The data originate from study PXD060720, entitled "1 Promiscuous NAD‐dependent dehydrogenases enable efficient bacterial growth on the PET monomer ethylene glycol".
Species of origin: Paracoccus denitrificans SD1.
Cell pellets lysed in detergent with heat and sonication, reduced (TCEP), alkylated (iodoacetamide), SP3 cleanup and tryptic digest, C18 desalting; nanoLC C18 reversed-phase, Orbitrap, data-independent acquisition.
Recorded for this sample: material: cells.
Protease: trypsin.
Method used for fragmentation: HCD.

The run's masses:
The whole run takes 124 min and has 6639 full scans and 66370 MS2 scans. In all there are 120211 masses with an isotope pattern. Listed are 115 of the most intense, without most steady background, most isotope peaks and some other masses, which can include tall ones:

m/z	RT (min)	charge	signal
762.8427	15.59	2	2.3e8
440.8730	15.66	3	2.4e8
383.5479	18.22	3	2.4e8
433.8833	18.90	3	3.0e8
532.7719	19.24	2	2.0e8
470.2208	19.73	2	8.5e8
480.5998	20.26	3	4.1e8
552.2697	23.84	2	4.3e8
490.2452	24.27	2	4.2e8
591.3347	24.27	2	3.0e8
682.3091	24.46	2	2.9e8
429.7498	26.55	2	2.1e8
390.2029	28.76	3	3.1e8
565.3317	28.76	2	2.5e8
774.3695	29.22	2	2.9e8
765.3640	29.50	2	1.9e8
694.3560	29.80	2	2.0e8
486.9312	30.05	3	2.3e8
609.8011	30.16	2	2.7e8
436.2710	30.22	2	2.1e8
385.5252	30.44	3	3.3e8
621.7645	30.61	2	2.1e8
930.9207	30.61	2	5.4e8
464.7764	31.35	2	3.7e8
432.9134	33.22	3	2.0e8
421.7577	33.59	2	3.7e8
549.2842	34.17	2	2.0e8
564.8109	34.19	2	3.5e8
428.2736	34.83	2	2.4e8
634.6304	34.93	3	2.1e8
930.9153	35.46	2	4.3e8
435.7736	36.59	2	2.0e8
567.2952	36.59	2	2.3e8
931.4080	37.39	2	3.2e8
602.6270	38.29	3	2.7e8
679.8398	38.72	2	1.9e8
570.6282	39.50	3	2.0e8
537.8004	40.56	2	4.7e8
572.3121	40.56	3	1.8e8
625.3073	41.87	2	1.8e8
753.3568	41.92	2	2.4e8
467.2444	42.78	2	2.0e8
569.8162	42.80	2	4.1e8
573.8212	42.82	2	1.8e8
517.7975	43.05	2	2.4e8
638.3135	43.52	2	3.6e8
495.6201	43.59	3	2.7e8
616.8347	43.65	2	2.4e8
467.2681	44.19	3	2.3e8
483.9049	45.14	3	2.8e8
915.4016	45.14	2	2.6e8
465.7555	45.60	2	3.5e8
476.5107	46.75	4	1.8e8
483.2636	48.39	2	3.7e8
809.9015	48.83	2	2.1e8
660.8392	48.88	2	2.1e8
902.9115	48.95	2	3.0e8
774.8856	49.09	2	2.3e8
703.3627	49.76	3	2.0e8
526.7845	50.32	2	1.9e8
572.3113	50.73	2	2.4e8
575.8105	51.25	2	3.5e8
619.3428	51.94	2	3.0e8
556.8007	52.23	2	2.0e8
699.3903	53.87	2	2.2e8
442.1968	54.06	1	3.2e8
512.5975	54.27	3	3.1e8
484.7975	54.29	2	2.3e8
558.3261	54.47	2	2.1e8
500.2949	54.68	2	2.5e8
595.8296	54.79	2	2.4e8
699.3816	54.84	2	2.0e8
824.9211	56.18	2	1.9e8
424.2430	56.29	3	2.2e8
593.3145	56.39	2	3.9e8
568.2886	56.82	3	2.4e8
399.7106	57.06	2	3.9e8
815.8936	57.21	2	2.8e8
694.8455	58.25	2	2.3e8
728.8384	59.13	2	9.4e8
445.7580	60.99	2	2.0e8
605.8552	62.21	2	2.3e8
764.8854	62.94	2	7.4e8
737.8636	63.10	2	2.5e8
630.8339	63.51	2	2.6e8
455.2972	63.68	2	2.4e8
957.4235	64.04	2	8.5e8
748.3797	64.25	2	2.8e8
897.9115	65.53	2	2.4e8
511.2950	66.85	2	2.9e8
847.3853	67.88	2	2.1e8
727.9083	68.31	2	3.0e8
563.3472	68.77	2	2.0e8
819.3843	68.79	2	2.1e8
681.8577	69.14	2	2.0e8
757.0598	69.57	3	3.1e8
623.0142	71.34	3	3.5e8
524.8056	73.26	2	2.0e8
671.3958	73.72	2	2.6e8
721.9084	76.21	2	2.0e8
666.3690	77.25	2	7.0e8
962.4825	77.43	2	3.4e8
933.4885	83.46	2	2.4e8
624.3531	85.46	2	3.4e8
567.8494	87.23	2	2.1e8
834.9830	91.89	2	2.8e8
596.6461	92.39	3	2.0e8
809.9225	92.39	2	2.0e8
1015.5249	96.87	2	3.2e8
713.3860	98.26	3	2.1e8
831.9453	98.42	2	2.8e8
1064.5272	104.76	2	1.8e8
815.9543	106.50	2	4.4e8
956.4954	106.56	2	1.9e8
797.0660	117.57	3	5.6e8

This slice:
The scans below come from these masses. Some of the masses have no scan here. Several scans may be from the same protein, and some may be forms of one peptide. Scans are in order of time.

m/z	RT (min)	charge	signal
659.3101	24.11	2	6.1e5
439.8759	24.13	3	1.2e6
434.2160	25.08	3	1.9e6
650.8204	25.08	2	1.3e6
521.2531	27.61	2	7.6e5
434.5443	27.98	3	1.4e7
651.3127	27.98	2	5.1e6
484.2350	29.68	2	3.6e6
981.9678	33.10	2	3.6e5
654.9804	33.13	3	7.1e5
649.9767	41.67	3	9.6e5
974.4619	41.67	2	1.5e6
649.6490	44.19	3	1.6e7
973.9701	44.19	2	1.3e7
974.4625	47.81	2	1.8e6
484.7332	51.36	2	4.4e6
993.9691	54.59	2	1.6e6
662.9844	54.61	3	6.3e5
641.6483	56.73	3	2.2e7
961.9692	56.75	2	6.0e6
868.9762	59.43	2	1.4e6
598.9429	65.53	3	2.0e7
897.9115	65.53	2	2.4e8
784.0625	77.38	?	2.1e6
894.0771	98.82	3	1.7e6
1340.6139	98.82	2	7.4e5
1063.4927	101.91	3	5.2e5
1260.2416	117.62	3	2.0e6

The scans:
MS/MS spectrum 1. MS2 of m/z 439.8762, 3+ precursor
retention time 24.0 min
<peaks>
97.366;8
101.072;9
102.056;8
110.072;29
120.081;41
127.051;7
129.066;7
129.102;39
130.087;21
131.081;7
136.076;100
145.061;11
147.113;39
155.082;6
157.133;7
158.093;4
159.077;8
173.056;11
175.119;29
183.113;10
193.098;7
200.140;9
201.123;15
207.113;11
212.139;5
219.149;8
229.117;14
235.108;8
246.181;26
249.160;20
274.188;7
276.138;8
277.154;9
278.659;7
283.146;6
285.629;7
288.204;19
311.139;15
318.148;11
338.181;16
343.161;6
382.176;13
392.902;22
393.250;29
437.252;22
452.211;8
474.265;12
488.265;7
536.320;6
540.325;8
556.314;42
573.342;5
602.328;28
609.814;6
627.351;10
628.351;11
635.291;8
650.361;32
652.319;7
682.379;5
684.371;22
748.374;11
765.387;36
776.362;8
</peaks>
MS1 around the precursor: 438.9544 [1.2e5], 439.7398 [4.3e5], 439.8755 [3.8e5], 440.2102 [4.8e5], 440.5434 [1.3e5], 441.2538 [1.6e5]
Peak identities: 147.113 is y1 +K; 246.181 is y2 +V; 393.250 is y3 +F; 556.314 is y4 +Y; 278.659 is y4 2+; 627.351 is y5 +A; 684.371 is y6 +G; 276.138 is b2 +M[Oxidation]K; 129.102 is y1-H2O; 130.087 is y1-NH3; 212.139 is b2-CH4SO; 382.176 is int AYF; 102.056 is Imm-E; 120.081 is Imm-F; 136.076 is Imm-Y
Proposed peptide: M[Oxidation]KGEGN[Deamidated]GAYFVK, 0.90

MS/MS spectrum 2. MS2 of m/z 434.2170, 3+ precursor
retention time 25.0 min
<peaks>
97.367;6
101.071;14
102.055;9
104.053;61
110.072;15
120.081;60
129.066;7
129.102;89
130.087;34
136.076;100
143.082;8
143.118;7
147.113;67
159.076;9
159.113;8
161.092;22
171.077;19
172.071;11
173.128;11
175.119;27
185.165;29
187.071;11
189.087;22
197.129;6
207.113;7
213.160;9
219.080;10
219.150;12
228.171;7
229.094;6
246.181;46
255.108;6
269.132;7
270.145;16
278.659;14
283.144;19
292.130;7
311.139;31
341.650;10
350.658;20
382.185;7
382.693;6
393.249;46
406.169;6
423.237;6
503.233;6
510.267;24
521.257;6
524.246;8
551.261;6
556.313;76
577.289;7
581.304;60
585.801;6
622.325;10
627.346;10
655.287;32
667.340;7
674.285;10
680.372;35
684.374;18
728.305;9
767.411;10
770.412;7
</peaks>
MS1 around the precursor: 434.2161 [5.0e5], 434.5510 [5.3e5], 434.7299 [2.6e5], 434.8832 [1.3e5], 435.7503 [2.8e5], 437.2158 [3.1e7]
Against scan 1, this peptide measures about 16.98 Da lighter. The peaks in common include that scan's y1, y2, y3, y4, y4 2+, y5 and y6.
Peak identities: 147.113 is y1 +K; 246.181 is y2 +V; 393.249 is y3 +F; 197.129 is y3 2+; 556.313 is y4 +Y; 278.659 is y4 2+; 627.346 is y5 +A; 684.374 is y6 +G; 521.257 is y10 2+; 503.233 is b5; 674.285 is b7 +NG; 129.102 is y1-H2O; 130.087 is y1-NH3; 228.171 is y2-H2O; 270.145 is y4-NH3 2+; 667.340 is y6-NH3; 728.305 is b8-NH3; 101.071 is int GA-CO; 129.066 is int GA; 159.076 is int GE-CO; 172.071 is int GN; 187.071 is int GE; 229.094 is int GNG; 283.144 is int YF-CO; 292.130 is int GAY; 311.139 is int YF; 406.169 is int NGAY; 102.055 is Imm-E; 104.053 is Imm-M; 120.081 is Imm-F; 136.076 is Imm-Y
Proposed peptide: MKGEGNGAYFVK, 0.99
Likely also present: TSVASFTR, 2+, precursor 434.73. Ions: 175.119 is y1; 189.087 is b2; 423.237 is y3; 510.267 is y4; 581.304 is y5; 680.372 is y6

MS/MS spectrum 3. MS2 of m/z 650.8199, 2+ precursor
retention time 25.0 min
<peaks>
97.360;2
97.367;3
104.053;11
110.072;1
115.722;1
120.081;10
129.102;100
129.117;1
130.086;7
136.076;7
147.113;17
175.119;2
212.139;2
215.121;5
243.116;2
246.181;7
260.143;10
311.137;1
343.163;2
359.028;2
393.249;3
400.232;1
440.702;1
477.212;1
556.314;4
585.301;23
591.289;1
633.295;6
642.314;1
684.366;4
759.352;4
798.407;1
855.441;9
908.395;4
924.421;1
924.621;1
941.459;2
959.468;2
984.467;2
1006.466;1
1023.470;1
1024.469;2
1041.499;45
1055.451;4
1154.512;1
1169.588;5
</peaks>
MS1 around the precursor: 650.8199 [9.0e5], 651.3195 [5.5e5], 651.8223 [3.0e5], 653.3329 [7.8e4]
Same neutral mass as scan 2, at another charge and at about the same time. The peaks in common include that scan's y1, y2, y3, y4 and y6.
Peak identities: 147.113 is y1 +K; 246.181 is y2 +V; 393.249 is y3 +F; 556.314 is y4 +Y; 684.366 is y6 +GA; 798.407 is y7 +N; 855.441 is y8 +G; 984.467 is y9 +E; 1041.499 is y10 +G; 1169.588 is y11 +K; 585.301 is y11 2+; 260.143 is b2 +MK; 908.395 is b9; 1055.451 is b10 +F; 1154.512 is b11 +V; 129.102 is y1-H2O; 130.086 is y1-NH3; 1023.470 is y10-H2O; 1024.469 is y10-NH3; 243.116 is b2-NH3; 642.314 is p-NH3 2+; 311.137 is int YF; 104.053 is Imm-M; 120.081 is Imm-F; 136.076 is Imm-Y
Proposed peptide: MKGEGNGAYFVK, 0.99

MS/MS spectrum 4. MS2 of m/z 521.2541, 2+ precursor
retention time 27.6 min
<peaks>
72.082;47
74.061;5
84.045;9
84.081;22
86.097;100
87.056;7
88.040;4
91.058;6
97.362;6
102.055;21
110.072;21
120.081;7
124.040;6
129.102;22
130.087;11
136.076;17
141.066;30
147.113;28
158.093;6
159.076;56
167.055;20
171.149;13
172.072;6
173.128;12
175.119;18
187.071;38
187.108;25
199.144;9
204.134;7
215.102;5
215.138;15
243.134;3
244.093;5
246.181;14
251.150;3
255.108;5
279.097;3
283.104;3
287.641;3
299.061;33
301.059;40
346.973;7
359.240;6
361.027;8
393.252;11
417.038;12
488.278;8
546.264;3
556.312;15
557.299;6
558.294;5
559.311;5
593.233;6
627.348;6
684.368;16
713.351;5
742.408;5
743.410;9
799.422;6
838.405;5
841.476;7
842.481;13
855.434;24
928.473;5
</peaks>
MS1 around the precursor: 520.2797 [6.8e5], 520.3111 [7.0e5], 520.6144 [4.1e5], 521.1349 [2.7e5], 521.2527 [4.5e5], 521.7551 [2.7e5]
Relative to scan 3, the neutral mass is about 259.13 Da lighter. Shared peaks include scan 3's y1, y2, y3, y4, y6 and y8.
Peak identities: 147.113 is y1 +K; 246.181 is y2 +V; 393.252 is y3 +F; 556.312 is y4 +Y; 627.348 is y5 +A; 684.368 is y6 +G; 855.434 is y8 +GN; 187.071 is b2 +GE; 244.093 is b3 +G; 129.102 is y1-H2O; 130.087 is y1-NH3; 838.405 is y8-NH3; 159.076 is a2; 72.082 is Imm-V; 84.045 is Imm-E-H2O; 84.081 is Imm-K-NH3; 87.056 is Imm-N; 102.055 is Imm-E; 120.081 is Imm-F; 136.076 is Imm-Y
Proposed peptide: GEGNGAYFVK, 0.99

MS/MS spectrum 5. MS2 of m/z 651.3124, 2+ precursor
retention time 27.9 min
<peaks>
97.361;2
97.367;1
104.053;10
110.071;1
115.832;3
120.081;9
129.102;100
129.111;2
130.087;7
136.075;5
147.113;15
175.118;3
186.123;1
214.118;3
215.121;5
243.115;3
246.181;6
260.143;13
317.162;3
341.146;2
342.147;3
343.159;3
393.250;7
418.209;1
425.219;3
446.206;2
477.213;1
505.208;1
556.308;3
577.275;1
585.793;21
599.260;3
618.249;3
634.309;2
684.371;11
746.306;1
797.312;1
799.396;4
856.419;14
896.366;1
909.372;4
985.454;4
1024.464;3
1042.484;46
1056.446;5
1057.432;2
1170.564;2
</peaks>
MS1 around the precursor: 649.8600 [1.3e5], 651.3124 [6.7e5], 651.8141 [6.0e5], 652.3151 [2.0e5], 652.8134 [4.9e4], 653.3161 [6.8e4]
Compared with scan 2, the neutral mass is about 0.98 Da heavier. The peaks in common include scan 2's y1, y2, y3, y4 and y6.
Peak identities: 147.113 is y1 +K; 246.181 is y2 +V; 393.250 is y3 +F; 556.308 is y4 +Y; 684.371 is y6 +GA; 799.396 is y7 +N[Deamidated]; 856.419 is y8 +G; 985.454 is y9 +E; 1042.484 is y10 +G; 1170.564 is y11 +K; 585.793 is y11 2+; 260.143 is b2 +MK; 317.162 is b3 +G; 446.206 is b4 +E; 618.249 is b6 +GN[Deamidated]; 746.306 is b8 +GA; 909.372 is b9 +Y; 1056.446 is b10 +F; 129.102 is y1-H2O; 130.087 is y1-NH3; 1024.464 is y10-H2O; 577.275 is y11-NH3 2+; 243.115 is b2-NH3; 418.209 is a4; 186.123 is int KG; 104.053 is Imm-M; 120.081 is Imm-F; 136.075 is Imm-Y
Proposed peptide: MKGEGN[Deamidated]GAYFVK, 0.99

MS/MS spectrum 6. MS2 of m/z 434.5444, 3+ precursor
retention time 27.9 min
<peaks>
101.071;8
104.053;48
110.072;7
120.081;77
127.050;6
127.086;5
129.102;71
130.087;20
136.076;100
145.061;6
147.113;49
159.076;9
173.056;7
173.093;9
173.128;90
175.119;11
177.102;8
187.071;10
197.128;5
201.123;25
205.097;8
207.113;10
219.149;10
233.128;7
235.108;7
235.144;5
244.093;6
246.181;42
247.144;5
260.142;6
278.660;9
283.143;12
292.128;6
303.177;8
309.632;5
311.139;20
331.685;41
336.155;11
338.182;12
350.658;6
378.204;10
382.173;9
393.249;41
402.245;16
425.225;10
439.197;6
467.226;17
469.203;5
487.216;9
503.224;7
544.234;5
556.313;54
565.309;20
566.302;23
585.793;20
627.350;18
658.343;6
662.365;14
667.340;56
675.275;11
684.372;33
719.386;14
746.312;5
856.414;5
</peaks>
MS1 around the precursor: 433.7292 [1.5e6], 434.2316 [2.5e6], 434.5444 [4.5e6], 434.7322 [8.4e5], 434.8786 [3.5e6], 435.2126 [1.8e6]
The same neutral mass as scan 5, in a different charge state and at about the same time. The peaks in common include scan 5's b8, y1, y2, y3, y4, y6, y8 and y11 2+.
Peak identities: 147.113 is y1 +K; 246.181 is y2 +V; 393.249 is y3 +F; 197.128 is y3 2+; 556.313 is y4 +Y; 278.660 is y4 2+; 627.350 is y5 +A; 684.372 is y6 +G; 856.414 is y8 +GN[Deamidated]; 585.793 is y11 2+ +KGE; 260.142 is b2 +MK; 503.224 is b5 +GEG; 309.632 is b6 2+ +N[Deamidated]; 675.275 is b7 +G; 746.312 is b8 +A; 129.102 is y1-H2O; 130.087 is y1-NH3; 667.340 is y6-NH3; 145.061 is int GN[Deamidated]-CO; 159.076 is int GE-CO; 173.056 is int GN[Deamidated]; 187.071 is int GE; 207.113 is int AY-CO; 219.149 is int FV-CO; 235.108 is int AY; 244.093 is int GEG; 247.144 is int FV; 283.143 is int YF-CO; 292.128 is int GAY; 311.139 is int YF; 382.173 is int AYF; 439.197 is int GAYF; 104.053 is Imm-M; 120.081 is Imm-F; 136.076 is Imm-Y
Proposed peptide: MKGEGN[Deamidated]GAYFVK, 0.98

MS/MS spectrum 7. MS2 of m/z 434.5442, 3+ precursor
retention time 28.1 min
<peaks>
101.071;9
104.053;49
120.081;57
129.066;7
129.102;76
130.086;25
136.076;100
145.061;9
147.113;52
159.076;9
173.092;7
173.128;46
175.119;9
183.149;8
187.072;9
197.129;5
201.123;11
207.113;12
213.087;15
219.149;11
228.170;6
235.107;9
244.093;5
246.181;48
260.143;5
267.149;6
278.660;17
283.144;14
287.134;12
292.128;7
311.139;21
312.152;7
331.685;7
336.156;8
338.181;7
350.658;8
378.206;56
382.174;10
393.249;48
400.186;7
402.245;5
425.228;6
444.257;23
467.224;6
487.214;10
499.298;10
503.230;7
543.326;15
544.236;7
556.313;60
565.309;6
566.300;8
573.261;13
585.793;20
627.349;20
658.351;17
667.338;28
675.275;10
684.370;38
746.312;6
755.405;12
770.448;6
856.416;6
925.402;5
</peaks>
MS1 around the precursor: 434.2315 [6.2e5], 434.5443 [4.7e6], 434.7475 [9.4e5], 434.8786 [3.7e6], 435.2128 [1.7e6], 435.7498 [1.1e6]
Same neutral mass as scan 5, in a different charge state and at about the same time. Shared peaks include that scan's b8, y1, y2, y3, y4, y6, y8 and y11 2+.
Peak identities: 147.113 is y1 +K; 246.181 is y2 +V; 393.249 is y3 +F; 197.129 is y3 2+; 556.313 is y4 +Y; 278.660 is y4 2+; 627.349 is y5 +A; 684.370 is y6 +G; 856.416 is y8 +GN[Deamidated]; 585.793 is y11 2+ +KGE; 260.143 is b2 +MK; 503.230 is b5 +GEG; 675.275 is b7 +N[Deamidated]G; 746.312 is b8 +A; 129.102 is y1-H2O; 130.086 is y1-NH3; 228.170 is y2-H2O; 667.338 is y6-NH3; 101.071 is int GA-CO; 129.066 is int GA; 159.076 is int GE-CO; 187.072 is int GE; 207.113 is int AY-CO; 235.107 is int AY; 244.093 is int GEG; 283.144 is int YF-CO; 292.128 is int GAY; 311.139 is int YF; 382.174 is int AYF; 104.053 is Imm-M; 120.081 is Imm-F; 136.076 is Imm-Y
Proposed peptide: MKGEGN[Deamidated]GAYFVK, 0.98

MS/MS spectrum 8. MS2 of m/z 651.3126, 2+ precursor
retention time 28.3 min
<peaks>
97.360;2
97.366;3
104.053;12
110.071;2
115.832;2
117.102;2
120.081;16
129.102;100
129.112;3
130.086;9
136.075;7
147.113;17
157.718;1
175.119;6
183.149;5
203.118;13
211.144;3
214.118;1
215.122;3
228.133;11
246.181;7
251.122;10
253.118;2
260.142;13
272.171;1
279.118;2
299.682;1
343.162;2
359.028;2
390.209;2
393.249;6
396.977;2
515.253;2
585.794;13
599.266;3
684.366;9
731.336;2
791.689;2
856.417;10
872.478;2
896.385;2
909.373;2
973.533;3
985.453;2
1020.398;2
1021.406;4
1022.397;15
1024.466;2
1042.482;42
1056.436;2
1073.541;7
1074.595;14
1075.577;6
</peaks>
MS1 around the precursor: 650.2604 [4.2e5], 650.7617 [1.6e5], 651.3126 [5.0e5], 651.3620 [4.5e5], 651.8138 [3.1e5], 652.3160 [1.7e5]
Same neutral mass as scan 7, at another charge and at about the same time. Recurring here: that scan's b2, y1, y2, y3, y6, y8 and y11 2+.
Peak identities: 147.113 is y1 +K; 246.181 is y2 +V; 393.249 is y3 +F; 684.366 is y6 +GAY; 856.417 is y8 +GN[Deamidated]; 985.453 is y9 +E; 1042.482 is y10 +G; 585.794 is y11 2+ +K; 260.142 is b2 +MK; 909.373 is b9; 1056.436 is b10 +F; 129.102 is y1-H2O; 130.086 is y1-NH3; 1024.466 is y10-H2O; 104.053 is Imm-M; 120.081 is Imm-F; 136.075 is Imm-Y
Proposed peptide: MKGEGN[Deamidated]GAYFVK, 0.95

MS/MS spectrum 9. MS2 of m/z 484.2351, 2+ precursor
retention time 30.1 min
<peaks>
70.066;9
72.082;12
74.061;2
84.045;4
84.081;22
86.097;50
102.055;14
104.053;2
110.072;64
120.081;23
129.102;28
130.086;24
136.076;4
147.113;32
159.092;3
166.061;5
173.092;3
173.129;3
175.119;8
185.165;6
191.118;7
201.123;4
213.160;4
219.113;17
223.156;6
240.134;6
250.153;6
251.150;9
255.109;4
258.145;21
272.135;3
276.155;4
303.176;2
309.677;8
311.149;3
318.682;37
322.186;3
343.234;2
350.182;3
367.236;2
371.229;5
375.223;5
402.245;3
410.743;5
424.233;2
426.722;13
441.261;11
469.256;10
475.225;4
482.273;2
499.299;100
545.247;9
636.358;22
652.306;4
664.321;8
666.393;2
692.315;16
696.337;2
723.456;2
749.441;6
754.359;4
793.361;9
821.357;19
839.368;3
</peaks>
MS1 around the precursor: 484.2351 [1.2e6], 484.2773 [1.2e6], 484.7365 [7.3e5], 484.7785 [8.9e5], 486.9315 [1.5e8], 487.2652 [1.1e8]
Peak identities: 147.113 is y1 +K; 276.155 is y2 +E; 696.337 is y5 +WSF; 426.722 is y6 2+ +R; 272.135 is b2 +DR; 545.247 is b4 +WS; 692.315 is b5 +F; 821.357 is b6 +E; 129.102 is y1-H2O; 130.086 is y1-NH3; 258.145 is y2-H2O; 255.109 is b2-NH3; 664.321 is a5; 793.361 is a6; 475.225 is p-H2O 2+; 84.045 is Imm-E-H2O; 84.081 is Imm-K-NH3; 102.055 is Imm-E; 120.081 is Imm-F; 159.092 is Imm-W
Proposed peptide: DRWSFEK, 0.99
Likely also present: FAIHPVAGR, 2+, precursor 484.28. Ions: 175.119 is y1; 219.113 is b2; 303.176 is y3; 402.245 is y4; 469.256 is b4; 499.299 is y5; 636.358 is y6; 749.441 is y7

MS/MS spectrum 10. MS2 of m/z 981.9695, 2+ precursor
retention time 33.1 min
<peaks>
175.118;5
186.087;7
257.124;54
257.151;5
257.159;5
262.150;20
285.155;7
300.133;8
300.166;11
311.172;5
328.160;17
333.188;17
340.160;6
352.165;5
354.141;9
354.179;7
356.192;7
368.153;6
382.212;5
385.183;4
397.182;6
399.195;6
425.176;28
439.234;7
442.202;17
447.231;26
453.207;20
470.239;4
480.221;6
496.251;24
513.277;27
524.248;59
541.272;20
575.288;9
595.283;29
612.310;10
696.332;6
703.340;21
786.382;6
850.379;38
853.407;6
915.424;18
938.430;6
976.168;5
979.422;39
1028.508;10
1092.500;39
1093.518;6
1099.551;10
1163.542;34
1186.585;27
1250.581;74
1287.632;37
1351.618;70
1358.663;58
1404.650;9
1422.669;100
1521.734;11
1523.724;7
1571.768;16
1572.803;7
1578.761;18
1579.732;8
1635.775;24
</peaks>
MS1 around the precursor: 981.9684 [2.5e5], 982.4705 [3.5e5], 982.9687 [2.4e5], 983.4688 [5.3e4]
Peak identities: 175.118 is y1 +R; 262.150 is y2 +S; 333.188 is y3 +A; 447.231 is y4 +N; 575.288 is y5 +Q; 703.340 is y6 +Q; 850.379 is y7 +M[Oxidation]; 979.422 is y8 +E; 1092.500 is y9 +L; 1163.542 is y10 +A; 1250.581 is y11 +S; 1351.618 is y12 +T; 1422.669 is y13 +A; 1521.734 is y14 +V; 1578.761 is y15 +G; 1635.775 is y16 +G; 257.124 is b3 +AAN; 328.160 is b4 +A; 385.183 is b5 +G; 442.202 is b6 +G; 541.272 is b7 +V; 612.310 is b8 +A; 786.382 is y7-CH4SO; 915.424 is y8-CH4SO; 1028.508 is y9-CH4SO; 1099.551 is y10-CH4SO; 1186.585 is y11-CH4SO; 1287.632 is y12-CH4SO; 1358.663 is y13-CH4SO; 1404.650 is y13-H2O; 1571.768 is y16-CH4SO; 368.153 is b5-NH3; 425.176 is b6-NH3; 524.248 is b7-NH3; 595.283 is b8-NH3; 696.332 is b9-NH3; 853.407 is b11-H2O; 300.166 is a4; 513.277 is a7; 186.087 is int AN; 285.155 is int AGGV
Proposed peptide: AANAGGVATSALEM[Oxidation]QQNASR, 0.99

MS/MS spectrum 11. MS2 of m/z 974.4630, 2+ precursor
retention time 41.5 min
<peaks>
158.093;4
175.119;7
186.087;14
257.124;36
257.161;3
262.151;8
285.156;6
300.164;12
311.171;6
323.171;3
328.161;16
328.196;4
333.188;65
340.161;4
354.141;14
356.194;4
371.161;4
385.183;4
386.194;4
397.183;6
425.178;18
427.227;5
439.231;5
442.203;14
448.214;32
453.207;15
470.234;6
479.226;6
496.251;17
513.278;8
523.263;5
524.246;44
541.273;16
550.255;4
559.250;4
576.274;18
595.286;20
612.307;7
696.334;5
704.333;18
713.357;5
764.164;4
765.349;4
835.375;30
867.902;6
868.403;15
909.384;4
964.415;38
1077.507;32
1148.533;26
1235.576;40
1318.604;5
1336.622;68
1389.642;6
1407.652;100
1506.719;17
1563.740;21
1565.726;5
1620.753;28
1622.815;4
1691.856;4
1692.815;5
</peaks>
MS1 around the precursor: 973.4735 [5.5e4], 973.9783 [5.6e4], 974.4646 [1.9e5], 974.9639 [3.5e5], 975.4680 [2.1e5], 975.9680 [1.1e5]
Against scan 10, this peptide measures about 15.01 Da lighter. Shared peaks include that scan's b4, b5, b6, b7, b8, y1, y2 and y3. Shifted by that mass: scan 10's y7 to 835.375, y8 to 964.415, y9 to 1077.507, y10 to 1148.533, y11 to 1235.576.
Peak identities: 175.119 is y1 +R; 262.151 is y2 +S; 333.188 is y3 +A; 448.214 is y4 +N[Deamidated]; 576.274 is y5 +Q; 704.333 is y6 +Q; 835.375 is y7 +M; 964.415 is y8 +E; 1077.507 is y9 +L; 1148.533 is y10 +A; 1235.576 is y11 +S; 1336.622 is y12 +T; 1407.652 is y13 +A; 1506.719 is y14 +V; 1563.740 is y15 +G; 1620.753 is y16 +G; 257.124 is b3 +AAN; 328.161 is b4 +A; 385.183 is b5 +G; 442.203 is b6 +G; 541.273 is b7 +V; 612.307 is b8 +A; 713.357 is b9 +T; 158.093 is y1-NH3; 559.250 is y5-NH3; 1318.604 is y12-H2O; 1389.642 is y13-H2O; 425.178 is b6-NH3; 523.263 is b7-H2O; 524.246 is b7-NH3; 595.286 is b8-NH3; 696.334 is b9-NH3; 300.164 is a4; 513.278 is a7; 186.087 is int AN; 285.156 is int AGGV
Proposed peptide: AANAGGVATSALEMQQN[Deamidated]ASR, 0.99

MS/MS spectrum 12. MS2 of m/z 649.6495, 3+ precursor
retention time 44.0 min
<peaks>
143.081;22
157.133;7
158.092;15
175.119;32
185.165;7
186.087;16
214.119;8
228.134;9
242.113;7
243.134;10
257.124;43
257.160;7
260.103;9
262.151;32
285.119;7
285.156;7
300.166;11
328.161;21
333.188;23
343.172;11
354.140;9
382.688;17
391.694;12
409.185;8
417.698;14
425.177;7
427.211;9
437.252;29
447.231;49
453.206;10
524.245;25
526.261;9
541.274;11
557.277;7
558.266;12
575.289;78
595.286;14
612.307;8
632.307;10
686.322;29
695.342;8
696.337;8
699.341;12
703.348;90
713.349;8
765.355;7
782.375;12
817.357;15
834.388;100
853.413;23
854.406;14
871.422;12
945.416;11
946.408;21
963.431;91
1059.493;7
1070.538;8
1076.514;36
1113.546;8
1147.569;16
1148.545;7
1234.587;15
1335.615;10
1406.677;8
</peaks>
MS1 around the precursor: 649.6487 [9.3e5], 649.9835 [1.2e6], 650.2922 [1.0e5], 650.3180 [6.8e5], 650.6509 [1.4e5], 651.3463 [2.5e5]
Compared with scan 11, this peptide measures about 0.98 Da lighter. The peaks in common include scan 11's b3, b4, b7, b8, y1, y2 and y3. Moved by the same mass: scan 11's y4 to 447.231, y5 to 575.289, y6 to 703.348, y7 to 834.388, y8 to 963.431.
Peak identities: 175.119 is y1 +R; 262.151 is y2 +S; 333.188 is y3 +A; 447.231 is y4 +N; 575.289 is y5 +Q; 703.348 is y6 +Q; 834.388 is y7 +M; 417.698 is y7 2+; 963.431 is y8 +E; 1076.514 is y9 +L; 1234.587 is y11 +SA; 1406.677 is y13 +AT; 143.081 is b2 +AA; 257.124 is b3 +N; 328.161 is b4 +A; 541.274 is b7 +GGV; 612.307 is b8 +A; 871.422 is b11 +TSA; 1113.546 is b13 +LE; 158.092 is y1-NH3; 557.277 is y5-H2O; 558.266 is y5-NH3; 686.322 is y6-NH3; 343.172 is y6-H2O 2+; 817.357 is y7-NH3; 409.185 is y7-NH3 2+; 945.416 is y8-H2O; 946.408 is y8-NH3; 1059.493 is y9-NH3; 425.177 is b6-NH3; 524.245 is b7-NH3; 595.286 is b8-NH3; 695.342 is b9-H2O; 696.337 is b9-NH3; 782.375 is b10-H2O; 853.413 is b11-H2O; 854.406 is b11-NH3; 300.166 is a4; 186.087 is int AN; 214.119 is int GGV; 228.134 is int GVA; 243.134 is int LE; 285.156 is int AGGV
Proposed peptide: AANAGGVATSALEMQQNASR, 0.99

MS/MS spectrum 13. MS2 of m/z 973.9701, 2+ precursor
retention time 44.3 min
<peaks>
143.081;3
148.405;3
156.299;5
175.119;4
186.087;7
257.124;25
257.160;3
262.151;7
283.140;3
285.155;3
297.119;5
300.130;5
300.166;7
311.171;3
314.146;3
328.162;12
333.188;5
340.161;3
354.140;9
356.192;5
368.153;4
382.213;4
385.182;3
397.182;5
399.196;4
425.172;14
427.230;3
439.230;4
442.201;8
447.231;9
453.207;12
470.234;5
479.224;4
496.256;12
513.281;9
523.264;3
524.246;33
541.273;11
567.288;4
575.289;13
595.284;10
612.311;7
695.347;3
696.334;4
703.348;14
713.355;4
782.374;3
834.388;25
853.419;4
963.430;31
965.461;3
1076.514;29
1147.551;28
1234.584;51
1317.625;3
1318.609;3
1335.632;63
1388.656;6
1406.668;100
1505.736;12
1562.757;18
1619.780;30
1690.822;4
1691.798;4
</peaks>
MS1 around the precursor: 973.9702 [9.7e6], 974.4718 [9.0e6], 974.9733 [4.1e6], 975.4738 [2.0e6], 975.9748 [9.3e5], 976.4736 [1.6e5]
Same neutral mass as scan 12, at another charge and at about the same time. The peaks in common include scan 12's y4, y5, y6, y7, y8, y9, y11 and y13.
Peak identities: 175.119 is y1 +R; 262.151 is y2 +S; 333.188 is y3 +A; 447.231 is y4 +N; 575.289 is y5 +Q; 703.348 is y6 +Q; 834.388 is y7 +M; 963.430 is y8 +E; 1076.514 is y9 +L; 1147.551 is y10 +A; 1234.584 is y11 +S; 1335.632 is y12 +T; 1406.668 is y13 +A; 1505.736 is y14 +V; 1562.757 is y15 +G; 1619.780 is y16 +G; 1690.822 is y17 +A; 143.081 is b2 +AA; 257.124 is b3 +N; 328.162 is b4 +A; 385.182 is b5 +G; 442.201 is b6 +G; 541.273 is b7 +V; 612.311 is b8 +A; 713.355 is b9 +T; 1317.625 is y12-H2O; 1318.609 is y12-NH3; 1388.656 is y13-H2O; 368.153 is b5-NH3; 523.264 is b7-H2O; 524.246 is b7-NH3; 595.284 is b8-NH3; 695.347 is b9-H2O; 696.334 is b9-NH3; 782.374 is b10-H2O; 853.419 is b11-H2O; 300.166 is a4; 513.281 is a7; 965.461 is p-NH3 2+; 186.087 is int AN; 285.155 is int AGGV; 300.130 is int NAGG; 314.146 is int QNA
Proposed peptide: AANAGGVATSALEMQQNASR, 0.99

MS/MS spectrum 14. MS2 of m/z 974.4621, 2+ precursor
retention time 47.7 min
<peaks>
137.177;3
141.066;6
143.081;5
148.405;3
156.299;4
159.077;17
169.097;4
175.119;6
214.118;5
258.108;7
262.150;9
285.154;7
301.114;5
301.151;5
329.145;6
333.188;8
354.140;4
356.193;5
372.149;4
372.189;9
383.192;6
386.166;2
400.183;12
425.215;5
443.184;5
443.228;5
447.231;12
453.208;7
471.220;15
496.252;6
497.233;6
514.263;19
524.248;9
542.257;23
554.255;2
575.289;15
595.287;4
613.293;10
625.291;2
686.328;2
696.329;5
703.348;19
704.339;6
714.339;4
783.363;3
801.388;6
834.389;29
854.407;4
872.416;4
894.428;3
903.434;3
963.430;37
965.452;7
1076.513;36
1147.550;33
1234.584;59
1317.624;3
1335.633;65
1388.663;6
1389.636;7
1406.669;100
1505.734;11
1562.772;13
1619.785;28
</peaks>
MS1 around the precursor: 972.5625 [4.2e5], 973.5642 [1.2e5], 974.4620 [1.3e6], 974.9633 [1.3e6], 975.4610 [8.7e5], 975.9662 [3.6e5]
Same precursor as scan 11, but 6 min later. A modification may sit on another residue here, which would move the fragments between the two sites. The peaks in common include scan 11's y1, y2 and y3.
Peak identities: 175.119 is y1 +R; 262.150 is y2 +S; 333.188 is y3 +A; 447.231 is y4 +N; 575.289 is y5 +Q; 703.348 is y6 +Q; 834.389 is y7 +M; 963.430 is y8 +E; 1076.513 is y9 +L; 1147.550 is y10 +A; 1234.584 is y11 +S; 1335.633 is y12 +T; 1406.669 is y13 +A; 1505.734 is y14 +V; 1562.772 is y15 +G; 1619.785 is y16 +G; 903.434 is y18 2+ +N[Deamidated]A; 143.081 is b2 +AA; 258.108 is b3 +N[Deamidated]; 329.145 is b4 +A; 386.166 is b5 +G; 443.184 is b6 +G; 542.257 is b7 +V; 613.293 is b8 +A; 714.339 is b9 +T; 872.416 is b11 +SA; 686.328 is y6-NH3; 1317.624 is y12-H2O; 1388.663 is y13-H2O; 1389.636 is y13-NH3; 894.428 is y18-H2O 2+; 524.248 is b7-H2O; 595.287 is b8-H2O; 696.329 is b9-H2O; 783.363 is b10-H2O; 854.407 is b11-H2O; 301.151 is a4; 514.263 is a7; 965.452 is p-H2O 2+; 141.066 is int SA-H2O; 159.077 is int SA; 214.118 is int GGV; 285.154 is int AGGV; 301.114 is int N[Deamidated]AGG
Proposed peptide: AAN[Deamidated]AGGVATSALEMQQNASR, 0.99

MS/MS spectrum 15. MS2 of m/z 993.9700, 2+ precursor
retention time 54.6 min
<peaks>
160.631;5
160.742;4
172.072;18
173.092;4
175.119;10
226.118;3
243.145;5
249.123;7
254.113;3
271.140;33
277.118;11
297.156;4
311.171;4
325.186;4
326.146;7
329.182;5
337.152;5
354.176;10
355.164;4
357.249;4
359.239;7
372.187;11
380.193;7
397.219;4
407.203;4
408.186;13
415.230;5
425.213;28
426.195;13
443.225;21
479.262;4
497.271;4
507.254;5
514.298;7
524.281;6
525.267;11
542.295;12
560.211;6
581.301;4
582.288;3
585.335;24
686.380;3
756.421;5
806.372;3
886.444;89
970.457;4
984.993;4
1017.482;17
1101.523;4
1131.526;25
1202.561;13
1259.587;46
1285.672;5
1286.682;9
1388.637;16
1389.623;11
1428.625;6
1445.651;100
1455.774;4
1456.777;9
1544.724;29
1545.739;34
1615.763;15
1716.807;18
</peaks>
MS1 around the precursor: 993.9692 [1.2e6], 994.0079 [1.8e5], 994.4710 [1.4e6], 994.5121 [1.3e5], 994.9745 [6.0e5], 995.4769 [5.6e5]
Peak identities: 175.119 is y1 +R; 359.239 is y3 +AI; 585.335 is y5 +PE; 686.380 is y6 +T; 886.444 is y8 +PC; 1017.482 is y9 +M; 1131.526 is y10 +N; 1202.561 is y11 +A; 1259.587 is y12 +G; 1388.637 is y13 +E; 1445.651 is y14 +G; 1544.724 is y15 +V; 1615.763 is y16 +A; 1716.807 is y17 +T; 172.072 is b2 +NG; 271.140 is b3 +V; 372.187 is b4 +T; 443.225 is b5 +A; 542.295 is b6 +V; 970.457 is b11; 1428.625 is y14-NH3; 254.113 is b3-NH3; 354.176 is b4-H2O; 355.164 is b4-NH3; 425.213 is b5-H2O; 426.195 is b5-NH3; 524.281 is b6-H2O; 525.267 is b6-NH3; 581.301 is b7-H2O; 582.288 is b7-NH3; 243.145 is a3; 415.230 is a5; 514.298 is a6; 173.092 is int TA; 329.182 is int GVTA; 1545.739 is y15 isotope
Proposed peptide: NGVTAVGEGANMPCTPEAIR, 0.90
Likely also present: QTSDVGLGQSSAVGIGGDPIK, 2+, precursor 993.51. Ions: 357.249 is y3; 756.421 is y8; 1285.672 is y14; 1455.774 is y16

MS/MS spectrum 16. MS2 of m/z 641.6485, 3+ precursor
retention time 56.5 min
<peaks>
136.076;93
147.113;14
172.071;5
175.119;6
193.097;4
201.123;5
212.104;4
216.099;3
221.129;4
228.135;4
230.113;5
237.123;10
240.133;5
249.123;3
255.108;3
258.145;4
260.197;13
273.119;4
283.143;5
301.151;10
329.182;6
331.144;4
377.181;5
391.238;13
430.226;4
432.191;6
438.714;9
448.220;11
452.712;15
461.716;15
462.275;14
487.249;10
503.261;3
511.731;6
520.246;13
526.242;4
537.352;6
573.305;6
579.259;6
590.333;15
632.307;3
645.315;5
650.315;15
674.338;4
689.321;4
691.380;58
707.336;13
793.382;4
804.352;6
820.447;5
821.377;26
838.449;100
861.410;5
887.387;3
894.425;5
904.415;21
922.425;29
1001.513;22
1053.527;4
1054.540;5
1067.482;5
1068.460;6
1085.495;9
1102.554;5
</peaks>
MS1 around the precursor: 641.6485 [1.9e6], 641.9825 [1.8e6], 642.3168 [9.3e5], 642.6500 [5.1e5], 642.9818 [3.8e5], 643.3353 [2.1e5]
Peak identities: 147.113 is y1 +K; 260.197 is y2 +L; 391.238 is y3 +M; 462.275 is y4 +A; 590.333 is y5 +Q; 691.380 is y6 +T; 838.449 is y7 +F; 1001.513 is y8 +Y; 1102.554 is y9 +T; 258.145 is b2 +KE; 329.182 is b3 +A; 430.226 is b4 +T; 487.249 is b5 +G; 650.315 is b6 +Y; 707.336 is b7 +G; 821.377 is b8 +N; 922.425 is b9 +T; 461.716 is b9 2+; 1085.495 is b10 +Y; 573.305 is y5-NH3; 240.133 is b2-H2O; 632.307 is b6-H2O; 689.321 is b7-H2O; 804.352 is b8-NH3; 904.415 is b9-H2O; 452.712 is b9-H2O 2+; 1067.482 is b10-H2O; 1068.460 is b10-NH3; 793.382 is a8; 894.425 is a9; 172.071 is int GN; 212.104 is int TQ-H2O; 216.099 is int NT; 221.129 is int FT-CO; 230.113 is int TQ; 249.123 is int FT; 255.108 is int GNT-H2O; 273.119 is int GNT; 301.151 is int TQA; 331.144 is int QAM; 377.181 is int FTQ; 432.191 is int TQAM; 448.220 is int FTQA; 136.076 is Imm-Y
Proposed peptide: KEATGYGNTYFTQAMLK, 0.99

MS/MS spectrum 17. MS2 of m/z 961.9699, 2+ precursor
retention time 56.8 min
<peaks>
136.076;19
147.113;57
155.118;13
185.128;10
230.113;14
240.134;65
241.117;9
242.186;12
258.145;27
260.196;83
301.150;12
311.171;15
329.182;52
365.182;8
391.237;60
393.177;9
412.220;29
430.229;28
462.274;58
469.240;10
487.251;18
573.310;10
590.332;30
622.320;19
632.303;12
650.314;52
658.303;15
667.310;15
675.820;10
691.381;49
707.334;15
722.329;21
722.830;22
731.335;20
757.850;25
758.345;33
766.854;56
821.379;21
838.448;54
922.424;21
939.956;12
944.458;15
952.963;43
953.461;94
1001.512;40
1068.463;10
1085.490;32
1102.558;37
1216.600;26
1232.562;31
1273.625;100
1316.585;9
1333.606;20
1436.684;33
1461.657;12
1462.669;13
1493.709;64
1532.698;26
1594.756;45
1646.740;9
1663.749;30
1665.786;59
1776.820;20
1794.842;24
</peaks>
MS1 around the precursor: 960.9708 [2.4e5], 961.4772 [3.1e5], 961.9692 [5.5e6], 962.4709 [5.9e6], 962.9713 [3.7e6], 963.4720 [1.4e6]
The same neutral mass as scan 16, at another charge and at about the same time. Shared peaks include that scan's y2, y3, y4, y5, y6, y7, y8 and y9.
Peak identities: 147.113 is y1 +K; 260.196 is y2 +L; 391.237 is y3 +M; 462.274 is y4 +A; 590.332 is y5 +Q; 691.381 is y6 +T; 838.448 is y7 +F; 1001.512 is y8 +Y; 1102.558 is y9 +T; 1216.600 is y10 +N; 1273.625 is y11 +G; 1436.684 is y12 +Y; 1493.709 is y13 +G; 1594.756 is y14 +T; 1665.786 is y15 +A; 1794.842 is y16 +E; 258.145 is b2 +KE; 329.182 is b3 +A; 430.229 is b4 +T; 487.251 is b5 +G; 650.314 is b6 +Y; 707.334 is b7 +G; 821.379 is b8 +N; 922.424 is b9 +T; 1085.490 is b10 +Y; 1232.562 is b11 +F; 1333.606 is b12 +T; 667.310 is b12 2+; 1461.657 is b13 +Q; 731.335 is b13 2+; 1532.698 is b14 +A; 766.854 is b14 2+; 1663.749 is b15 +M; 1776.820 is b16 +L; 242.186 is y2-H2O; 573.310 is y5-NH3; 240.134 is b2-H2O; 241.117 is b2-NH3; 311.171 is b3-H2O; 412.220 is b4-H2O; 469.240 is b5-H2O; 632.303 is b6-H2O; 1068.463 is b10-NH3; 1316.585 is b12-NH3; 658.303 is b12-H2O 2+; 722.329 is b13-H2O 2+; 757.850 is b14-H2O 2+; 758.345 is b14-NH3 2+; 622.320 is a6; 952.963 is p-H2O 2+; 953.461 is p-NH3 2+; 230.113 is int TQ; 301.150 is int TQA; 393.177 is int ATGY; 136.076 is Imm-Y; 722.830 is b13-H2O 2+ isotope; 1462.669 is b13 isotope
Proposed peptide: KEATGYGNTYFTQAMLK, 0.99

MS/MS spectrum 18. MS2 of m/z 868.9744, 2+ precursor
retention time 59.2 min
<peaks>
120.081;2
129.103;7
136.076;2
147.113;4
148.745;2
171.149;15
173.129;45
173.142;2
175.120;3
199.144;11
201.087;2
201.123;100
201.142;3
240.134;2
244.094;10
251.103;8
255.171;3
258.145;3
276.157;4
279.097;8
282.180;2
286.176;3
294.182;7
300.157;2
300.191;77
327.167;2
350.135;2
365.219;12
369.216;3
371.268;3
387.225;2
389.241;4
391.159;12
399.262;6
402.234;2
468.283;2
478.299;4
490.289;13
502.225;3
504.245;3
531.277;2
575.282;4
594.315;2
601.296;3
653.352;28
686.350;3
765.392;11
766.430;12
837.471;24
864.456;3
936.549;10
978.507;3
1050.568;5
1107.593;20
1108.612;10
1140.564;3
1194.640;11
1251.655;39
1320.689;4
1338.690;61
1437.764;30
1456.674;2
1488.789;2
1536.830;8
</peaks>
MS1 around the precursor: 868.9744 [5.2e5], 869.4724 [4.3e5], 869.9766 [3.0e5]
Peak identities: 147.113 is y1 +K; 276.157 is y2 +E; 389.241 is y3 +I; 490.289 is y4 +T; 653.352 is y5 +Y; 766.430 is y6 +I; 837.471 is y7 +A; 936.549 is y8 +V; 1107.593 is y10 +GN; 1194.640 is y11 +S; 1251.655 is y12 +G; 1338.690 is y13 +S; 1437.764 is y14 +V; 1536.830 is y15 +V; 201.123 is b2 +TV; 300.191 is b3 +V; 399.262 is b4 +V; 129.103 is y1-H2O; 258.145 is y2-H2O; 1320.689 is y13-H2O; 282.180 is b3-H2O; 468.283 is b5-H2O; 173.129 is a2; 371.268 is a4; 171.149 is int VV-CO; 199.144 is int VV; 286.176 is int VVS; 136.076 is Imm-Y
Proposed peptide: TVVVSGSGNVAIYTIEK, 0.99

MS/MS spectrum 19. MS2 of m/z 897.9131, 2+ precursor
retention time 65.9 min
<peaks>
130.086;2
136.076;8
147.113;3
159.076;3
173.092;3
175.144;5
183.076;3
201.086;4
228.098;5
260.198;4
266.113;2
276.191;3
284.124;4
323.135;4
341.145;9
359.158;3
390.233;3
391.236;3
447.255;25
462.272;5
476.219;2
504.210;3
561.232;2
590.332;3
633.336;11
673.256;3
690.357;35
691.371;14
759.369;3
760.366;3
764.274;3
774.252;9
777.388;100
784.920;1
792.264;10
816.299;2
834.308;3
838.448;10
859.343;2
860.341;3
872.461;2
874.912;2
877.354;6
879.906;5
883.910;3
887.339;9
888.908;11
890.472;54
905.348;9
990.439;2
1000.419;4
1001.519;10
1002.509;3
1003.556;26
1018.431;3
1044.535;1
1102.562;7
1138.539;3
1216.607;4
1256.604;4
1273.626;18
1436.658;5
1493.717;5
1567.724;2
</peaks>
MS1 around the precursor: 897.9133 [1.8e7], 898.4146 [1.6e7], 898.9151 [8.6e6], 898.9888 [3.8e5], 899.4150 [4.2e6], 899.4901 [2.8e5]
Compared with scan 16, this peptide measures about 128.11 Da lighter. The peaks in common include scan 16's y2, y3, y4, y5, y6, y7, y8 and y9.
Peak identities: 147.113 is y1 +K; 260.198 is y2 +L; 391.236 is y3 +M; 462.272 is y4 +A; 590.332 is y5 +Q; 691.371 is y6 +T; 838.448 is y7 +F; 1001.519 is y8 +Y; 1102.562 is y9 +T; 1216.607 is y10 +N; 1273.626 is y11 +G; 1493.717 is y13 +GY; 201.086 is b2 +EA; 359.158 is b4 +TG; 130.086 is y1-NH3; 1256.604 is y11-NH3; 183.076 is b2-H2O; 284.124 is b3-H2O; 341.145 is b4-H2O; 504.210 is b5-H2O; 561.232 is b6-H2O; 173.092 is a2; 888.908 is p-H2O 2+; 136.076 is Imm-Y
Proposed peptide: EATGYGNTYFTQAMLK, 0.90

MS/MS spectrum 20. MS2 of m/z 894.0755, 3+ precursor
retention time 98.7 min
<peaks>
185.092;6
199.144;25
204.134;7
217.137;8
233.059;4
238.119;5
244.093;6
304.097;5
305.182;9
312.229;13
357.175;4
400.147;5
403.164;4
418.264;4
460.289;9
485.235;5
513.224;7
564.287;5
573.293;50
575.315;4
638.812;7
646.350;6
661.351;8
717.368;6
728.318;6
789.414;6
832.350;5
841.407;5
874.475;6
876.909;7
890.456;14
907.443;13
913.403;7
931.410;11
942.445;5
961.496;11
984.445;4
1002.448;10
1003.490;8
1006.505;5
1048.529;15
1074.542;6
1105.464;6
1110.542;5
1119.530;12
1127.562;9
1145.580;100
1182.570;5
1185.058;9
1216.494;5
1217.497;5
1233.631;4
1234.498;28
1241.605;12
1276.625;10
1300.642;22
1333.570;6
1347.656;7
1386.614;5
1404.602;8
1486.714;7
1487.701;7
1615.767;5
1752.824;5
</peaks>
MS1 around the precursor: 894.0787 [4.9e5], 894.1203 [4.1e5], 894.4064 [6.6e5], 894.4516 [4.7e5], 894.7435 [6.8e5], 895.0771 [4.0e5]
Peak identities: 204.134 is y2 +GK; 305.182 is y3 +T; 418.264 is y4 +L; 661.351 is y6 +NE; 789.414 is y7 +Q; 890.456 is y8 +T; 961.496 is y9 +A; 1048.529 is y10 +S; 1145.580 is y11 +P; 573.293 is y11 2+; 1276.625 is y12 +M; 638.812 is y12 2+; 1347.656 is y13 +A; 832.350 is b8; 931.410 is b9 +V; 1002.448 is b10 +A; 1105.464 is b11 +C; 1234.498 is b12 +E; 1333.570 is b13 +V; 1404.602 is b14 +A; 1127.562 is y11-H2O; 564.287 is y11-H2O 2+; 400.147 is b5-H2O; 513.224 is b6-H2O; 913.403 is b9-H2O; 984.445 is b10-H2O; 1216.494 is b12-H2O; 1386.614 is b14-H2O; 185.092 is int PS; 233.059 is int CE; 244.093 is int NE; 304.097 is int ACE; 357.175 is int NEL; 403.164 is int VACE; 485.235 is int QNEL; 1217.497 is b12-H2O isotope
Proposed peptide: SGEGSIWDVACEVAMPSATQNELTGK, 0.90
Likely also present: VVLMGDTLVHEWPEAEDLADIATR, 3+, precursor 894.11. Ions: 199.144 is b2; 312.229 is b3; 460.289 is y4; 575.315 is y5; 646.350 is y6; 1074.542 is y10; 1300.642 is y12; 1486.714 is y13; 1615.767 is y14; 1752.824 is y15

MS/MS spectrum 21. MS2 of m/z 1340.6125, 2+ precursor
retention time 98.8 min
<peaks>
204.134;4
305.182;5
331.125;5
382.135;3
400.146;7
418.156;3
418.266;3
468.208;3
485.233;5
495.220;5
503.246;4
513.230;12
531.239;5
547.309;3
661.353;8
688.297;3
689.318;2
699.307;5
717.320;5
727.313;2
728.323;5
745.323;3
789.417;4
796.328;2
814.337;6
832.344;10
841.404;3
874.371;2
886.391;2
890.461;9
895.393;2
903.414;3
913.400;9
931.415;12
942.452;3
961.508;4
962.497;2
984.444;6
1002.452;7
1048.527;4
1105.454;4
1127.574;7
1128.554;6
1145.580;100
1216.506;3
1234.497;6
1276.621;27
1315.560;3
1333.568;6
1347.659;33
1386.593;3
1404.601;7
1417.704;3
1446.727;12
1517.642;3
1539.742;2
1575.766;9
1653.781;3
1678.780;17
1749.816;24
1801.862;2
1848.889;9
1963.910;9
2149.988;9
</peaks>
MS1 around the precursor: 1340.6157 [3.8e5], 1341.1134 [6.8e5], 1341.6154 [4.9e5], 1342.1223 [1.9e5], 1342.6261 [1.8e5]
Same neutral mass as scan 20, at another charge and at about the same time. Shared peaks include that scan's y4, y6, y7, y8, y10, y11, y12 and y13.
Peak identities: 204.134 is y2 +GK; 305.182 is y3 +T; 418.266 is y4 +L; 547.309 is y5 +E; 661.353 is y6 +N; 789.417 is y7 +Q; 890.461 is y8 +T; 1048.527 is y10 +SA; 1145.580 is y11 +P; 1276.621 is y12 +M; 1347.659 is y13 +A; 1446.727 is y14 +V; 1575.766 is y15 +E; 1678.780 is y16 +C; 1749.816 is y17 +A; 1848.889 is y18 +V; 1963.910 is y19 +D; 2149.988 is y20 +W; 331.125 is b4; 418.156 is b5 +S; 531.239 is b6 +I; 717.320 is b7 +W; 832.344 is b8 +D; 931.415 is b9 +V; 1002.452 is b10 +A; 1105.454 is b11 +C; 1234.497 is b12 +E; 1333.568 is b13 +V; 1404.601 is b14 +A; 1127.574 is y11-H2O; 1128.554 is y11-NH3; 400.146 is b5-H2O; 513.230 is b6-H2O; 699.307 is b7-H2O; 814.337 is b8-H2O; 913.400 is b9-H2O; 984.444 is b10-H2O; 1315.560 is b13-H2O; 1386.593 is b14-H2O; 1517.642 is b15-H2O; 503.246 is a6; 485.233 is int QNEL
Proposed peptide: SGEGSIWDVACEVAMPSATQNELTGK, 0.90

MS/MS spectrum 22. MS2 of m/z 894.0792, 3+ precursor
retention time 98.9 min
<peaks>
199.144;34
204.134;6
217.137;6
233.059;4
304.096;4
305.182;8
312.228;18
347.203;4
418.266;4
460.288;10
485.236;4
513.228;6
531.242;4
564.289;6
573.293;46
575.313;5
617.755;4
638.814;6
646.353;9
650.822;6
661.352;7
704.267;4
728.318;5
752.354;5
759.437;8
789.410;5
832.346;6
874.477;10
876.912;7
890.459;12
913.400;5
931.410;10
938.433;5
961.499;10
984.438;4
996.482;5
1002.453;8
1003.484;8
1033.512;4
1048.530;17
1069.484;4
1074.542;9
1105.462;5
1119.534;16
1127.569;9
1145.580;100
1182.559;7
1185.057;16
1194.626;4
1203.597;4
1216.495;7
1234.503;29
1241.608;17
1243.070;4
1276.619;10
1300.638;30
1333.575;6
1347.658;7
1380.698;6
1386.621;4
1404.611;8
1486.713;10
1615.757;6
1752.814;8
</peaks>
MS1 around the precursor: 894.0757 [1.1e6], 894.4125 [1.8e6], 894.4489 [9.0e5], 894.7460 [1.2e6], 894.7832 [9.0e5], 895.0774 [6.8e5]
The same neutral mass as scan 21, at another charge and at about the same time. Recurring here: scan 21's y4, y6, y7, y8, y10, y11, y12 and y13.
Peak identities: 204.134 is y2 +GK; 305.182 is y3 +T; 418.266 is y4 +L; 661.352 is y6 +NE; 789.410 is y7 +Q; 890.459 is y8 +T; 961.499 is y9 +A; 1048.530 is y10 +S; 1145.580 is y11 +P; 573.293 is y11 2+; 1276.619 is y12 +M; 638.814 is y12 2+; 1347.658 is y13 +A; 531.242 is b6; 832.346 is b8 +WD; 931.410 is b9 +V; 1002.453 is b10 +A; 1105.462 is b11 +C; 1234.503 is b12 +E; 1333.575 is b13 +V; 1404.611 is b14 +A; 1127.569 is y11-H2O; 564.289 is y11-H2O 2+; 513.228 is b6-H2O; 913.400 is b9-H2O; 984.438 is b10-H2O; 1216.495 is b12-H2O; 233.059 is int CE; 304.096 is int ACE; 485.236 is int QNEL
Proposed peptide: SGEGSIWDVACEVAMPSATQNELTGK, 0.90
Likely also present: VVLMGDTLVHEWPEAEDLADIATR, 3+, precursor 894.11. Ions: 199.144 is b2; 312.228 is b3; 347.203 is y3; 460.288 is y4; 575.313 is y5; 646.353 is y6; 759.437 is y7; 1074.542 is y10; 1194.626 is b11; 1300.638 is y12; 1380.698 is b12; 1486.713 is y13; 1615.757 is y14; 1752.814 is y15

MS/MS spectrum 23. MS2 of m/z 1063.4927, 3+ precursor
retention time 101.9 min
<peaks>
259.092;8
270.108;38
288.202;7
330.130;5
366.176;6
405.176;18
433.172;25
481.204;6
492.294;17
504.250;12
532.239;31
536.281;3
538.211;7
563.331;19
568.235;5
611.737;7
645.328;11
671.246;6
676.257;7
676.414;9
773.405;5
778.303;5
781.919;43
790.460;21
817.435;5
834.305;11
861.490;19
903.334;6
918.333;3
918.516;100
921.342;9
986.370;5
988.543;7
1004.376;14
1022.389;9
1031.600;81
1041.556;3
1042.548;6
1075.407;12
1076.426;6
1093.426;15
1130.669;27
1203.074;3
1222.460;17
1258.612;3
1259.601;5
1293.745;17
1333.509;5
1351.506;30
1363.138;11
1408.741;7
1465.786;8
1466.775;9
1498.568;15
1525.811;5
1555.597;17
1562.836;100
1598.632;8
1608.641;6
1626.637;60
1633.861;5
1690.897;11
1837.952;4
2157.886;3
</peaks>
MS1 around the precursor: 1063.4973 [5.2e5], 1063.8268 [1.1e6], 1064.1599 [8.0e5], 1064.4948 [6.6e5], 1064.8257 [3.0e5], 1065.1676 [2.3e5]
Peak identities: 288.202 is y2 +IR; 492.294 is y4 +GF; 563.331 is y5 +A; 676.414 is y6 +I; 790.460 is y7 +N; 861.490 is y8 +A; 918.516 is y9 +G; 1031.600 is y10 +I; 1130.669 is y11 +V; 1293.745 is y12 +Y; 1408.741 is y13 +D; 1465.786 is y14 +G; 1562.836 is y15 +P; 781.919 is y15 2+; 1633.861 is y16 +A; 817.435 is y16 2+; 1690.897 is y17 +G; 1837.952 is y18 +F; 1259.601 is y24 2+; 366.176 is b3 +DIH; 481.204 is b4 +D; 568.235 is b5 +S; 671.246 is b6 +C; 834.305 is b7 +Y; 921.342 is b8 +S; 1022.389 is b9 +T; 1093.426 is b10 +A; 1222.460 is b11 +E; 611.737 is b11 2+; 1351.506 is b12 +E; 676.257 is b12 2+; 1498.568 is b13 +F; 1555.597 is b14 +G; 778.303 is b14 2+; 1626.637 is b15 +A; 2157.886 is b20; 773.405 is y15-NH3 2+; 903.334 is b8-H2O; 1004.376 is b9-H2O; 1075.407 is b10-H2O; 538.211 is b10-H2O 2+; 1333.509 is b12-H2O; 1608.641 is b15-H2O; 1598.632 is a15; 259.092 is int EE; 270.108 is int PGD; 330.130 is int AEE; 405.176 is int EFGA; 433.172 is int PGDY; 532.239 is int PGDYV; 645.328 is int PGDYVI
Proposed peptide: DIHDSCYSTAEEFGAPGDYVIGANIAGFIR, 0.90

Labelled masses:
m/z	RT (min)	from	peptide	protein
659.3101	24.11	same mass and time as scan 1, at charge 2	M[Oxidation]KGEGN[Deamidated]GAYFVK	Glutamate dehydrogenase (A1B8U4)
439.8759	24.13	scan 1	M[Oxidation]KGEGN[Deamidated]GAYFVK	Glutamate dehydrogenase (A1B8U4)
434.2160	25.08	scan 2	MKGEGNGAYFVK	Glutamate dehydrogenase (A1B8U4)
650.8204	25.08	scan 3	MKGEGNGAYFVK	Glutamate dehydrogenase (A1B8U4)
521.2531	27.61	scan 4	GEGNGAYFVK	Glutamate dehydrogenase (A1B8U4)
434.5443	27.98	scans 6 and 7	MKGEGN[Deamidated]GAYFVK	Glutamate dehydrogenase (A1B8U4)
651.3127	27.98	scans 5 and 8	MKGEGN[Deamidated]GAYFVK	Glutamate dehydrogenase (A1B8U4)
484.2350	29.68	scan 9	DRWSFEK	Glutamate dehydrogenase (A1B8U4)
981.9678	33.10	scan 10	AANAGGVATSALEM[Oxidation]QQNASR	Glutamate dehydrogenase (A1B8U4)
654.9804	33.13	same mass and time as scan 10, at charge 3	AANAGGVATSALEM[Oxidation]QQNASR	Glutamate dehydrogenase (A1B8U4)
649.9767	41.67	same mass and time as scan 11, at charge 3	AANAGGVATSALEMQQN[Deamidated]ASR	Glutamate dehydrogenase (A1B8U4)
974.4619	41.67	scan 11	AANAGGVATSALEMQQN[Deamidated]ASR	Glutamate dehydrogenase (A1B8U4)
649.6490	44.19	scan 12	AANAGGVATSALEMQQNASR	Glutamate dehydrogenase (A1B8U4)
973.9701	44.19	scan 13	AANAGGVATSALEMQQNASR	Glutamate dehydrogenase (A1B8U4)
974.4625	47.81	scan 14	AAN[Deamidated]AGGVATSALEMQQNASR	Glutamate dehydrogenase (A1B8U4)
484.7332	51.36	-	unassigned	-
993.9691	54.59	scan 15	NGVTAVGEGANMPCTPEAIR	Glutamate dehydrogenase (A1B8U4)
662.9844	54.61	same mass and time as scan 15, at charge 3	NGVTAVGEGANMPCTPEAIR	Glutamate dehydrogenase (A1B8U4)
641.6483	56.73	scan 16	KEATGYGNTYFTQAMLK	Glutamate dehydrogenase (A1B8U4)
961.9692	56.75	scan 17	KEATGYGNTYFTQAMLK	Glutamate dehydrogenase (A1B8U4)
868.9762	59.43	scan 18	TVVVSGSGNVAIYTIEK	Glutamate dehydrogenase (A1B8U4)
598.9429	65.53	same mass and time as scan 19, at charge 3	EATGYGNTYFTQAMLK	Glutamate dehydrogenase (A1B8U4)
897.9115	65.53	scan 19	EATGYGNTYFTQAMLK	Glutamate dehydrogenase (A1B8U4)
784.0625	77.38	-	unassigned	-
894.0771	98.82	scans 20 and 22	SGEGSIWDVACEVAMPSATQNELTGK	Glutamate dehydrogenase (A1B8U4)
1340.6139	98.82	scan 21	SGEGSIWDVACEVAMPSATQNELTGK	Glutamate dehydrogenase (A1B8U4)
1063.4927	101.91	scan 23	DIHDSCYSTAEEFGAPGDYVIGANIAGFIR	Glutamate dehydrogenase (A1B8U4)
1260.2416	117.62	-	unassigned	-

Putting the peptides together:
- Scans 1, 2, 3, 4, 5, 6, 7, 8, 9, 10, 11, 12, 13, 14, 15, 16, 17, 18, 19, 20, 21, 22 and 23: 10 peptides of Glutamate dehydrogenase (Pden_3872, A1B8U4). These scans cover residues 210-226, 236-252, 298-335, 343-362, 376-402 and 413-442 of its 453 residues.